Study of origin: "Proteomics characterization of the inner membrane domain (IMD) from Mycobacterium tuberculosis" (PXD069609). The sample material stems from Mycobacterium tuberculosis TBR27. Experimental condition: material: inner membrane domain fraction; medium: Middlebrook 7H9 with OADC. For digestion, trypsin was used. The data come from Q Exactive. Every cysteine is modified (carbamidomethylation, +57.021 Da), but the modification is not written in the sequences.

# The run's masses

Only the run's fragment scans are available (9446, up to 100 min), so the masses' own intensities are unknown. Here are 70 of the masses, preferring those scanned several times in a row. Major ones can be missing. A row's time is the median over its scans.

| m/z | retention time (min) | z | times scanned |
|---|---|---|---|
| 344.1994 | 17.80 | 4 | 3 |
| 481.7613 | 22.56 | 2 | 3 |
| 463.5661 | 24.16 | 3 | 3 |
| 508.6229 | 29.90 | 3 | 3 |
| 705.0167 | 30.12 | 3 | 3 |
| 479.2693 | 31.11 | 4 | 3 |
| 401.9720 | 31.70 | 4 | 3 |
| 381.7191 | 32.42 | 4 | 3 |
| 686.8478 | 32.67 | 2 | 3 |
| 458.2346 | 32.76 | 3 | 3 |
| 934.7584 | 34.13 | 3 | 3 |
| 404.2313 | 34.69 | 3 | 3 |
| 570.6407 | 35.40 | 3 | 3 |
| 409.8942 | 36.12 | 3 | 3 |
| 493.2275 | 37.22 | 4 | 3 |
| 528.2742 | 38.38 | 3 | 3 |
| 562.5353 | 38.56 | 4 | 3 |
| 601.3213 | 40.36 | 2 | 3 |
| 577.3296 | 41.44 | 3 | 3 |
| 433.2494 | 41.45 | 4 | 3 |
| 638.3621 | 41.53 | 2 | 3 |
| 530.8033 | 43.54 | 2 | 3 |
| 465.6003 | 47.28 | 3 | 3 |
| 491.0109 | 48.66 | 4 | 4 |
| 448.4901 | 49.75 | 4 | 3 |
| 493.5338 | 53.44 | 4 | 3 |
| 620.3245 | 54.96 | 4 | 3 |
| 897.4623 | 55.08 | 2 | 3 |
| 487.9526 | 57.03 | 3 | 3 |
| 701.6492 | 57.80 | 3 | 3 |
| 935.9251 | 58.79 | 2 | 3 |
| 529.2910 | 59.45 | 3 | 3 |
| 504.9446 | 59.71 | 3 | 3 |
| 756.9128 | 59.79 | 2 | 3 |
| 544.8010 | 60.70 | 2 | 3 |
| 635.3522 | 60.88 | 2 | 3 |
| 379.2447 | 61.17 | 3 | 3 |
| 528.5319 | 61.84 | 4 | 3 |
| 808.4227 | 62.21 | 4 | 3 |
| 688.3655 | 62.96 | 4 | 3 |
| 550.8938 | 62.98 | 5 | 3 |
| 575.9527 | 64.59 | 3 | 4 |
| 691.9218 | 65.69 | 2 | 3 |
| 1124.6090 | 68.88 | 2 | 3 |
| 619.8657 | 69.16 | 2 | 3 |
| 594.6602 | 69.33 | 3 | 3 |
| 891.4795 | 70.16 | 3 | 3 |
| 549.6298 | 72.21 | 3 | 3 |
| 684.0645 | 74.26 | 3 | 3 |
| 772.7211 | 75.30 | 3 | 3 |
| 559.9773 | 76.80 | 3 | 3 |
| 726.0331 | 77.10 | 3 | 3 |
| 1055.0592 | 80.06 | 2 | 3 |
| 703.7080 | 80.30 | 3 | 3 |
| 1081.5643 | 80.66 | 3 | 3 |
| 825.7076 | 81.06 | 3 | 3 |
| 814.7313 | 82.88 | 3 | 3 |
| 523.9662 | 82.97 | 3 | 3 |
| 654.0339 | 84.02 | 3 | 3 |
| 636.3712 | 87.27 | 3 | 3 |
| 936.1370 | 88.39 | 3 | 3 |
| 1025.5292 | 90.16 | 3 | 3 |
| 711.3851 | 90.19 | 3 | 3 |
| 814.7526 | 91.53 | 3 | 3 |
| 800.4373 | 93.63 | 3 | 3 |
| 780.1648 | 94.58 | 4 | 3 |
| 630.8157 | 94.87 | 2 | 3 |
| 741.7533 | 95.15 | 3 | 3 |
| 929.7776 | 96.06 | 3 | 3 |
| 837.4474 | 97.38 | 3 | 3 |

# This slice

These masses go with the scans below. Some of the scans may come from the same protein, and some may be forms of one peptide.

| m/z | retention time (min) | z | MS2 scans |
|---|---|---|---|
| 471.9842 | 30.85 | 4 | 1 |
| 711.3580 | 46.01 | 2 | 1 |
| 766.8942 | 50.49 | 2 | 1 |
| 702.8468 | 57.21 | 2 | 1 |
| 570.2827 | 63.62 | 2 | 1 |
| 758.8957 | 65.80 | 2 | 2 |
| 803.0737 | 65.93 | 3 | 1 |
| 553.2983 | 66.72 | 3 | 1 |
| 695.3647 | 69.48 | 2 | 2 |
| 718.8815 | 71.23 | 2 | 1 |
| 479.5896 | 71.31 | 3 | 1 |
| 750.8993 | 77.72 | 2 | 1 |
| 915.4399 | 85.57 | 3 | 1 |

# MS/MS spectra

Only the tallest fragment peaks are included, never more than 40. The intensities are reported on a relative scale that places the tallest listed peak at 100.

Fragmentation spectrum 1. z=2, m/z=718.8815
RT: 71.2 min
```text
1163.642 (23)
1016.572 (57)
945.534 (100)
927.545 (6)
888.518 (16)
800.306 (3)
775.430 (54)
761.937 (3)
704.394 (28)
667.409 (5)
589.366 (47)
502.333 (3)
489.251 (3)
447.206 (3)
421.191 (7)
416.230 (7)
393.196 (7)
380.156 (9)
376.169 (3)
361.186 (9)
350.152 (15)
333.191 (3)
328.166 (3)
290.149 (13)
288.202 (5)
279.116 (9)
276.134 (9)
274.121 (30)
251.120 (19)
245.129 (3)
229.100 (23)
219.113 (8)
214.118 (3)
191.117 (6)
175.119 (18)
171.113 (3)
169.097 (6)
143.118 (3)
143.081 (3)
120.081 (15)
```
Peptide call: AAMFAGLADSTLLR, 99%
Peaks accounted for: 175.119 y1 | 288.202 y2 | 502.333 y4 | 589.366 y5 | 704.394 y6 | 775.430 y7 | 888.518 y8 | 945.534 y9 | 1016.572 y10 | 1163.642 y11 | 143.081 b2 | 274.121 b3 | 421.191 b4 | 393.196 a4 | 143.118 internal GL-CO | 171.113 internal GL | 191.117 internal FA-CO | 219.113 internal FA | 251.120 internal MF-CO | 276.134 internal FAG | 279.116 internal MF | 350.152 internal AMF | 120.081 imm F

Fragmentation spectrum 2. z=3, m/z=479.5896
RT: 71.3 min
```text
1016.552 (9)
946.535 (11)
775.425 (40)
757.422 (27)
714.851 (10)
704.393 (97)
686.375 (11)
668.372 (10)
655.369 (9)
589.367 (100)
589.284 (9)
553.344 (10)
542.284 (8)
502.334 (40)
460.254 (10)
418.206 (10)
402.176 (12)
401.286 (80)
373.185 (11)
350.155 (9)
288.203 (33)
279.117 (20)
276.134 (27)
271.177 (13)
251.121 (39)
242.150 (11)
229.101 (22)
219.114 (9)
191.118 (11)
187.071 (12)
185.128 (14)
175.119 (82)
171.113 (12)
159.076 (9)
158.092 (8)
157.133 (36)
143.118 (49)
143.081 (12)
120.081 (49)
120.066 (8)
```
The same neutral mass as scan 1, at another charge and at about the same time. The peaks in common include that scan's b2, y1, y2, y4, y5, y6 and y7.
Peptide call: AAMFAGLADSTLLR, 99%
Peaks accounted for: 175.119 y1 | 288.203 y2 | 401.286 y3 | 502.334 y4 | 589.367 y5 | 704.393 y6 | 775.425 y7 | 143.081 b2 | 158.092 y1-NH3 | 271.177 y2-NH3 | 757.422 y7-H2O | 143.118 internal GL-CO | 157.133 internal LA-CO | 159.076 internal AD-CO | 171.113 internal GL | 185.128 internal LA | 187.071 internal AD | 191.118 internal FA-CO | 219.114 internal FA | 242.150 internal AGL | 251.121 internal MF-CO | 276.134 internal FAG | 279.117 internal MF | 350.155 internal AMF | 120.081 imm F

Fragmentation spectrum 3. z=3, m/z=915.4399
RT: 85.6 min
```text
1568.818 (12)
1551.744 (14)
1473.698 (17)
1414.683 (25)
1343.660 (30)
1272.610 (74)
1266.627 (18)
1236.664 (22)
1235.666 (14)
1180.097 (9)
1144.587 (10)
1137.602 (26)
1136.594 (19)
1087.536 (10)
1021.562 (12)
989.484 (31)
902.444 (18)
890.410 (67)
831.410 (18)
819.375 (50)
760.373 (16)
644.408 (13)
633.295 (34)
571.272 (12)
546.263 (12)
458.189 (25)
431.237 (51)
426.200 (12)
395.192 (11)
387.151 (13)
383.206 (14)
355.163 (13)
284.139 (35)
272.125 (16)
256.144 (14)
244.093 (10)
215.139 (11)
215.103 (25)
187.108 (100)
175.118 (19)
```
Peptide call: DVGDALALQYFHAAPWVAWSDAGQR, 90%
Peaks accounted for: 175.118 y1 | 431.237 y4 | 546.263 y5 | 633.295 y6 | 819.375 y7 | 890.410 y8 | 989.484 y9 | 1272.610 y11 | 1343.660 y12 | 1414.683 y13 | 1551.744 y14 | 1087.536 y19 2+ | 215.103 b2 | 272.125 b3 | 387.151 b4 | 458.189 b5 | 571.272 b6 | 187.108 a2 | 244.093 internal GDA | 256.144 internal PW-CO | 284.139 internal PW | 383.206 internal PWV

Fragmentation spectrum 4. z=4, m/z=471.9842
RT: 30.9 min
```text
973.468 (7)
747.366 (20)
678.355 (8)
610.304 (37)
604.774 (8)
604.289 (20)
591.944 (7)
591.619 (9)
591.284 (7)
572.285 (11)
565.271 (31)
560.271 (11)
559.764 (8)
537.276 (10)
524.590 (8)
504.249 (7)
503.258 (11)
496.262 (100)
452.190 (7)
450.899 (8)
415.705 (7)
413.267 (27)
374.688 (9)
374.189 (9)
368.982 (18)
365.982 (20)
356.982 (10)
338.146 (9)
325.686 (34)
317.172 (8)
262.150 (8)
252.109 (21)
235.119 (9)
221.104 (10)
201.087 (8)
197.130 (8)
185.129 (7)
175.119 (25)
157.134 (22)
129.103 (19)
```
Peptide call: LAEHNLAELM(ox)HNPHSR, 99%
Peaks accounted for: 175.119 y1 | 262.150 y2 | 496.262 y4 | 610.304 y5 | 747.366 y6 | 374.189 y6 2+ | 504.249 y8 2+ | 604.289 y10 2+ | 524.590 y13 3+ | 591.284 y15 3+ | 185.129 b2 | 565.271 b5 | 678.355 b6 | 559.764 y9-H2O 2+ | 572.285 y10-CH4SO 2+ | 157.134 a2 | 537.276 a5 | 201.087 internal AE | 235.119 internal PH | 252.109 internal HN | 338.146 internal AEH | 452.190 internal AEHN | 560.271 y9-H2O 2+ M+1 | 591.619 y15 3+ M+1 | 591.944 y15 3+ M+2

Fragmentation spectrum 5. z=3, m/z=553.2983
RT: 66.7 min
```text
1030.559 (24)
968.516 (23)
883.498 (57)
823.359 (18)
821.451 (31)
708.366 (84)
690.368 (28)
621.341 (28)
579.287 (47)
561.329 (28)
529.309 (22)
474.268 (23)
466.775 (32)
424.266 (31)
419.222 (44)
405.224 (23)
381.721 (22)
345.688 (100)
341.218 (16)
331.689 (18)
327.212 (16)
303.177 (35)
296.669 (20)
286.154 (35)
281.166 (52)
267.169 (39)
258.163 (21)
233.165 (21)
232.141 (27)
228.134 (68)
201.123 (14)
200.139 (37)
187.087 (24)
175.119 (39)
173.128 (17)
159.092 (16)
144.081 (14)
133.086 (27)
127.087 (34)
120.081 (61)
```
Peptide call: RLGPHEFLSFIEGR, 99%
Peaks accounted for: 175.119 y1 | 232.141 y2 | 474.268 y4 | 621.341 y5 | 708.366 y6 | 821.451 y7 | 968.516 y8 | 327.212 b3 | 424.266 b4 | 561.329 b5 | 281.166 b5 2+ | 690.368 b6 | 345.688 b6 2+ | 419.222 b7 2+ | 127.087 b2-NH3 2+ | 173.128 internal LS-CO | 201.123 internal LS | 405.224 internal LGPH | 120.081 imm F

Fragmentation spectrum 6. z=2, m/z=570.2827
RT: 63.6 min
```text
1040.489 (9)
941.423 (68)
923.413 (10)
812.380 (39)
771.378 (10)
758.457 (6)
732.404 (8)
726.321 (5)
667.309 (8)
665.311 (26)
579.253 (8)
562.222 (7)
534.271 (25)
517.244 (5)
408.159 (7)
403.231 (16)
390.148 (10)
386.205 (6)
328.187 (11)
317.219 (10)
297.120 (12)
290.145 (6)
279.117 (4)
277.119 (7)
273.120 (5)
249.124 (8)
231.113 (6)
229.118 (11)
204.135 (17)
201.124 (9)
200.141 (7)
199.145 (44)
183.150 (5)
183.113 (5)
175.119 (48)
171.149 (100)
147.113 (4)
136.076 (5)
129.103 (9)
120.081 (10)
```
Peptide call: VVEFMMLDR, 99%
Peaks accounted for: 175.119 y1 | 290.145 y2 | 403.231 y3 | 534.271 y4 | 665.311 y5 | 812.380 y6 | 941.423 y7 | 1040.489 y8 | 199.145 b2 | 328.187 b3 | 273.120 y2-NH3 | 386.205 y3-NH3 | 517.244 y4-NH3 | 923.413 y7-H2O | 171.149 a2 | 201.124 internal VE-CO | 229.118 internal VE | 249.124 internal EF-CO | 277.119 internal EF | 279.117 internal FM | 390.148 internal EFM-H2O | 408.159 internal EFM | 120.081 imm F

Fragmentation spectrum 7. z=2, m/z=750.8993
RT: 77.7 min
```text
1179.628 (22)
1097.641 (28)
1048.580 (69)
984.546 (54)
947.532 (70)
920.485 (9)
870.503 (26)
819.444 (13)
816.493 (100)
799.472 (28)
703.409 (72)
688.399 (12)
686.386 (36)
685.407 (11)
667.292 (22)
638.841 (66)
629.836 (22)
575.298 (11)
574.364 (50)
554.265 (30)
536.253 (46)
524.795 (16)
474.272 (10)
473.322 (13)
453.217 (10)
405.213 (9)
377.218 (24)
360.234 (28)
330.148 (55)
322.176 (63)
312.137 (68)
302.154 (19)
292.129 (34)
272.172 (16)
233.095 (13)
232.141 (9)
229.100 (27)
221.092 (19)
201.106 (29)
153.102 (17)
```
Peptide call: (pyro)-QLPMTMLETIGRK, 99%
Peaks accounted for: 360.234 y3 | 473.322 y4 | 574.364 y5 | 703.409 y6 | 816.493 y7 | 947.532 y8 | 474.272 y8 2+ | 1048.580 y9 | 524.795 y9 2+ | 1179.628 y10 | 638.841 y11 2+ | 322.176 b3 | 453.217 b4 | 554.265 b5 | 686.386 y6-NH3 | 799.472 y7-NH3 | 629.836 y11-H2O 2+ | 536.253 b5-H2O | 667.292 b6-H2O | 201.106 internal PM-CO | 229.100 internal PM | 233.095 internal MT | 312.137 internal PMT-H2O | 330.148 internal PMT
Likely co-fragmented peptide: YGALLNAITAEIPR (2+, m/z 751.42): 221.092 b2 | 272.172 y2 | 292.129 b3 | 405.213 b4 | 870.503 y8 | 984.546 y9 | 1097.641 y10

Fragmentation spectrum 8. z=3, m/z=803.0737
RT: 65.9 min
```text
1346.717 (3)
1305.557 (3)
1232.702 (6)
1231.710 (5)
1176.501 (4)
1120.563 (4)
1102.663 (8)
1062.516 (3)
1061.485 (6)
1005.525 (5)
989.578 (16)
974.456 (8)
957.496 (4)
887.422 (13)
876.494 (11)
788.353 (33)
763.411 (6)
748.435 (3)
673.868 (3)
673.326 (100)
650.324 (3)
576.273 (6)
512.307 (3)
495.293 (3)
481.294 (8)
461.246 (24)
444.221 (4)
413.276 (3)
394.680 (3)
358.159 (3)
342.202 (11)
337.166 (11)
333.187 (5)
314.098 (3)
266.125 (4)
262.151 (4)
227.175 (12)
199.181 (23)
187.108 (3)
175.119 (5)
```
Peptide call: ILDVAVHQLLEDSSVDPDQASR, 99%
Peaks accounted for: 175.119 y1 | 262.151 y2 | 333.187 y3 | 461.246 y4 | 576.273 y5 | 673.326 y6 | 337.166 y6 2+ | 788.353 y7 | 394.680 y7 2+ | 887.422 y8 | 974.456 y9 | 1061.485 y10 | 1176.501 y11 | 1305.557 y12 | 227.175 b2 | 342.202 b3 | 512.307 b5 | 748.435 b7 | 876.494 b8 | 989.578 b9 | 495.293 b9 2+ | 1102.663 b10 | 1231.710 b11 | 673.868 b12 2+ | 199.181 a2 | 187.108 internal SV | 266.125 internal HQ | 358.159 internal LED | 1232.702 b11 M+1

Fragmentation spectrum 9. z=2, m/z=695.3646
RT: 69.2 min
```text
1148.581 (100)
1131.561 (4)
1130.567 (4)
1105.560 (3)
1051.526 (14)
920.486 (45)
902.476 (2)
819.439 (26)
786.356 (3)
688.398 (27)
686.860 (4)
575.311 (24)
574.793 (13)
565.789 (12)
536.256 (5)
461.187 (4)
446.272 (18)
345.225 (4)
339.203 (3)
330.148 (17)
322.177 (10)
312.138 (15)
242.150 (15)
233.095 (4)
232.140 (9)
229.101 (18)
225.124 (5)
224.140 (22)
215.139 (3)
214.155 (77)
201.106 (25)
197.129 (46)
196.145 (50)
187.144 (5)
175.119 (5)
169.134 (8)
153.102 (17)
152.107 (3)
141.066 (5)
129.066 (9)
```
Peptide call: QLPMTMLETIGR, 99%
Peaks accounted for: 175.119 y1 | 232.140 y2 | 345.225 y3 | 446.272 y4 | 575.311 y5 | 688.398 y6 | 819.439 y7 | 920.486 y8 | 1051.526 y9 | 1148.581 y10 | 574.793 y10 2+ | 242.150 b2 | 339.203 b3 | 902.476 y8-H2O | 1130.567 y10-H2O | 1131.561 y10-NH3 | 565.789 y10-H2O 2+ | 224.140 b2-H2O | 225.124 b2-NH3 | 322.177 b3-NH3 | 214.155 a2 | 187.144 internal TI-CO | 197.129 internal TI-H2O | 201.106 internal PM-CO | 215.139 internal TI | 229.101 internal PM | 233.095 internal MT | 312.138 internal PMT-H2O | 330.148 internal PMT | 461.187 internal PMTM

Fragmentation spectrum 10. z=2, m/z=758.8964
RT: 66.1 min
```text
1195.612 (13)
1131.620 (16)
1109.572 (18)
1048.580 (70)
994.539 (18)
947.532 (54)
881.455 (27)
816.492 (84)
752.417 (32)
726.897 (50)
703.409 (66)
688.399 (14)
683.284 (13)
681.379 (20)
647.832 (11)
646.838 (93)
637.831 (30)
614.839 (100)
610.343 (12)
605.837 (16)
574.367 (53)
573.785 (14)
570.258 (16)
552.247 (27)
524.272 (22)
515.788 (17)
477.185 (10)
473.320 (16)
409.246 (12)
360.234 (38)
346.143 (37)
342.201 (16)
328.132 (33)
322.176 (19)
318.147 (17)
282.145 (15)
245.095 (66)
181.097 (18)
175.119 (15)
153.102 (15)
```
Compared with scan 7, the neutral mass is about 15.99 Da heavier. The peaks in common include that scan's b3, y3, y4, y5, y6, y7, y8 and y9. Shifted by that mass, divided by the ion's charge: that scan's b5 to 570.258, y10 to 1195.612, y11 2+ to 646.838.
Peptide call: (pyro)-QLPM(ox)TMLETIGRK, 99%
Peaks accounted for: 360.234 y3 | 473.320 y4 | 574.367 y5 | 703.409 y6 | 816.492 y7 | 947.532 y8 | 1048.580 y9 | 1195.612 y10 | 646.838 y11 2+ | 322.176 b3 | 570.258 b5 | 515.788 y9-H2O 2+ | 1131.620 y10-CH4SO | 614.839 y11-CH4SO 2+ | 637.831 y11-H2O 2+ | 552.247 b5-H2O | 683.284 b6-H2O | 726.897 p-CH4SO 2+ | 245.095 internal PM(ox) | 328.132 internal PM(ox)T-H2O | 346.143 internal PM(ox)T | 477.185 internal PM(ox)TM

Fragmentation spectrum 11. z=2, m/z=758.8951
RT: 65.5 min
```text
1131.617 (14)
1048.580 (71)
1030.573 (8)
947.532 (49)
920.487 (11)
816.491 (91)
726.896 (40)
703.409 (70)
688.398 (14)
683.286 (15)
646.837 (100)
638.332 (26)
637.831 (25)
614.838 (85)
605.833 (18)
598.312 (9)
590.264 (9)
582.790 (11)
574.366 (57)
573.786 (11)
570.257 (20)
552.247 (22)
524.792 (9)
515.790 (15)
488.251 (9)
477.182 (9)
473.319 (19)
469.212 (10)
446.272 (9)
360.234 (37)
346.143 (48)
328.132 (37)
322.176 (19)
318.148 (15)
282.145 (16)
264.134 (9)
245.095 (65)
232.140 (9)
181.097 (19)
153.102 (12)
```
The same precursor as scan 10. Recurring here: scan 10's y3, y4, y5, y6, y7, y8, y9 and y11 2+.
Peptide call: (pyro)-QLPM(ox)TMLETIGRK, 99%
Peaks accounted for: 360.234 y3 | 473.319 y4 | 574.366 y5 | 703.409 y6 | 816.491 y7 | 947.532 y8 | 1048.580 y9 | 524.792 y9 2+ | 598.312 y10 2+ | 646.837 y11 2+ | 322.176 b3 | 469.212 b4 | 570.257 b5 | 1030.573 y9-H2O | 515.790 y9-H2O 2+ | 1131.617 y10-CH4SO | 614.838 y11-CH4SO 2+ | 637.831 y11-H2O 2+ | 552.247 b5-H2O | 683.286 b6-H2O | 726.896 p-CH4SO 2+ | 245.095 internal PM(ox) | 328.132 internal PM(ox)T-H2O | 346.143 internal PM(ox)T | 477.182 internal PM(ox)TM | 590.264 internal PM(ox)TML | 638.332 y11-H2O 2+ M+1

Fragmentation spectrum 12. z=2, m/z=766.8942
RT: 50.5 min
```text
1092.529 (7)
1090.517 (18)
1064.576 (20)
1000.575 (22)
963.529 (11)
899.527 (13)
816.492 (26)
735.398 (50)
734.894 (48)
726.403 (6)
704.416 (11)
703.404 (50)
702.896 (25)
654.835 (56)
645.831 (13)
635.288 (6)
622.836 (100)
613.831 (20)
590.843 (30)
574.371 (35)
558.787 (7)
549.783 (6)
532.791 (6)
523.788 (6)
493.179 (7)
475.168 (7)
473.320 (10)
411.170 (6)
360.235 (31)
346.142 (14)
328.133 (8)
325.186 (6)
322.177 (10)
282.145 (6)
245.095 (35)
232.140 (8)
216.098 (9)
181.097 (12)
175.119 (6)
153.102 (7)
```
Against scan 10, the neutral mass is about 16.00 Da heavier. Recurring here: scan 10's b3, y3, y4, y5, y6 and y7. Moved by the same mass, divided by the ion's charge: scan 10's y8 to 963.529, y9 to 1064.576, y11 2+ to 654.835.
Peptide call: (pyro)-QLPM(ox)TM(ox)LETIGRK, 99%
Peaks accounted for: 360.235 y3 | 473.320 y4 | 574.371 y5 | 703.404 y6 | 816.492 y7 | 963.529 y8 | 1064.576 y9 | 532.791 y9 2+ | 654.835 y11 2+ | 322.177 b3 | 899.527 y8-CH4SO | 1000.575 y9-CH4SO | 523.788 y9-H2O 2+ | 622.836 y11-CH4SO 2+ | 645.831 y11-H2O 2+ | 734.894 p-CH4SO 2+ | 328.133 internal PM(ox)T-H2O | 346.142 internal PM(ox)T | 493.179 internal PM(ox)TM(ox) | 704.416 y6 M+1 | 735.398 p-CH4SO 2+ M+1

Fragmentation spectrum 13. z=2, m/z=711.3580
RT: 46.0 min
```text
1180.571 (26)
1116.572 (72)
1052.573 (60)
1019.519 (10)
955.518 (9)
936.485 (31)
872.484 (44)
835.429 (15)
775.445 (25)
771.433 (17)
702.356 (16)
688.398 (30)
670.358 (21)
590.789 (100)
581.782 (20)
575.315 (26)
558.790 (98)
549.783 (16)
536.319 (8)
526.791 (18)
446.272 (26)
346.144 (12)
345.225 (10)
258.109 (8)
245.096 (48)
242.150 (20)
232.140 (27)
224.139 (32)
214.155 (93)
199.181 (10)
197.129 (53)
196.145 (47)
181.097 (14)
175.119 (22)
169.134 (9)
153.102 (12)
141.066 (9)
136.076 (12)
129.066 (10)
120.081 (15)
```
Against scan 9, the neutral mass is about 31.99 Da heavier. Recurring here: scan 9's b2, y1, y2, y3, y4, y5 and y6. Shifted by that mass, divided by the ion's charge: that scan's y10 to 1180.571, y10 2+ to 590.789.
Peptide call: QLPM(ox)TM(ox)LETIGR, 99%
Peaks accounted for: 175.119 y1 | 232.140 y2 | 345.225 y3 | 446.272 y4 | 575.315 y5 | 688.398 y6 | 835.429 y7 | 936.485 y8 | 1180.571 y10 | 590.789 y10 2+ | 242.150 b2 | 771.433 y7-CH4SO | 872.484 y8-CH4SO | 1019.519 y9-CH4SO | 1116.572 y10-CH4SO | 558.790 y10-CH4SO 2+ | 581.782 y10-H2O 2+ | 224.139 b2-H2O | 214.155 a2 | 702.356 p-H2O 2+ | 245.096 internal PM(ox) | 346.144 internal PM(ox)T

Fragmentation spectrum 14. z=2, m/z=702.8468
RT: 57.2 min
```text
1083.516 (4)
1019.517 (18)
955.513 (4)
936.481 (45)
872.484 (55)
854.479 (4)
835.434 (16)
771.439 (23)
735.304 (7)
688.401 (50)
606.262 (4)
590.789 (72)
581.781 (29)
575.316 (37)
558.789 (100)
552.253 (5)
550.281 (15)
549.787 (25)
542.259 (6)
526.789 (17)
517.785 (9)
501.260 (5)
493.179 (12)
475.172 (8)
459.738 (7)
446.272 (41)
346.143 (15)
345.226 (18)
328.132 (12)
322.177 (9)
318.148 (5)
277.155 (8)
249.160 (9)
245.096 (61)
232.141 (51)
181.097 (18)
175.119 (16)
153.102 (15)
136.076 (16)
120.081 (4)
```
Compared with scan 13, the neutral mass is about 17.02 Da lighter. The peaks in common include scan 13's y2, y3, y4, y5, y6, y7, y8 and y10 2+.
Peptide call: (pyro)-QLPM(ox)TM(ox)LETIGR, 99%
Peaks accounted for: 175.119 y1 | 232.141 y2 | 345.226 y3 | 446.272 y4 | 575.316 y5 | 688.401 y6 | 835.434 y7 | 936.481 y8 | 1083.516 y9 | 542.259 y9 2+ | 590.789 y10 2+ | 322.177 b3 | 771.439 y7-CH4SO | 872.484 y8-CH4SO | 459.738 y8-H2O 2+ | 1019.517 y9-CH4SO | 558.789 y10-CH4SO 2+ | 581.781 y10-H2O 2+ | 552.253 b5-H2O | 245.096 internal PM(ox) | 328.132 internal PM(ox)T-H2O | 346.143 internal PM(ox)T | 493.179 internal PM(ox)TM(ox) | 606.262 internal PM(ox)TM(ox)L | 735.304 internal PM(ox)TM(ox)LE

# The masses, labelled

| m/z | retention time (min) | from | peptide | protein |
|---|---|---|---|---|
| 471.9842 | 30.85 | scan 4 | LAEHNLAELM(ox)HNPHSR | Alpha-E domain-containing protein (A0A045GWF4) |
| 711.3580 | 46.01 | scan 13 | QLPM(ox)TM(ox)LETIGR | Nitroreductase family deazaflavin-dependent oxidoreductase (A0AB73YZ02) |
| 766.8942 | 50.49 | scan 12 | (pyro)-QLPM(ox)TM(ox)LETIGRK | Nitroreductase family deazaflavin-dependent oxidoreductase (A0AB73YZ02) |
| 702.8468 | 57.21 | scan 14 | (pyro)-QLPM(ox)TM(ox)LETIGR | Nitroreductase family deazaflavin-dependent oxidoreductase (A0AB73YZ02) |
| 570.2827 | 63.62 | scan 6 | VVEFMMLDR | Alpha-E domain-containing protein (A0A045GWF4) |
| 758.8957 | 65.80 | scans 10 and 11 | (pyro)-QLPM(ox)TMLETIGRK | Nitroreductase family deazaflavin-dependent oxidoreductase (A0AB73YZ02) |
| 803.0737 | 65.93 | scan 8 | ILDVAVHQLLEDSSVDPDQASR | Alpha-E domain-containing protein (A0A045GWF4) |
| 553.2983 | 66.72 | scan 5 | RLGPHEFLSFIEGR | Alpha-E domain-containing protein (A0A045GWF4) |
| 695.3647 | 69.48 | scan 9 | QLPMTMLETIGR | Nitroreductase family deazaflavin-dependent oxidoreductase (A0AB73YZ02) |
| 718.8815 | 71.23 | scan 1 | AAMFAGLADSTLLR | Alpha-E domain-containing protein (A0A045GWF4) |
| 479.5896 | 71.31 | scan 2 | AAMFAGLADSTLLR | Alpha-E domain-containing protein (A0A045GWF4) |
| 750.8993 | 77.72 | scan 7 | (pyro)-QLPMTMLETIGRK | Nitroreductase family deazaflavin-dependent oxidoreductase (A0AB73YZ02) |
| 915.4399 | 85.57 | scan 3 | DVGDALALQYFHAAPWVAWSDAGQR | Alpha-E domain-containing protein (A0A045GWF4) |

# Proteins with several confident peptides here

- Scans 1, 2, 3, 4, 5, 6 and 8: 6 peptides of Alpha-E domain-containing protein (A4S10_02532, A0A045GWF4). These scans cover residues 25-46, 124-151, 213-221, 233-248 and 291-315 of its 325 residues.
- Scans 7, 9, 10, 11, 12, 13 and 14: 2 peptides of Nitroreductase family deazaflavin-dependent oxidoreductase (DSJ38_07655, A0AB73YZ02). These scans cover residues 26-38 of its 129 residues.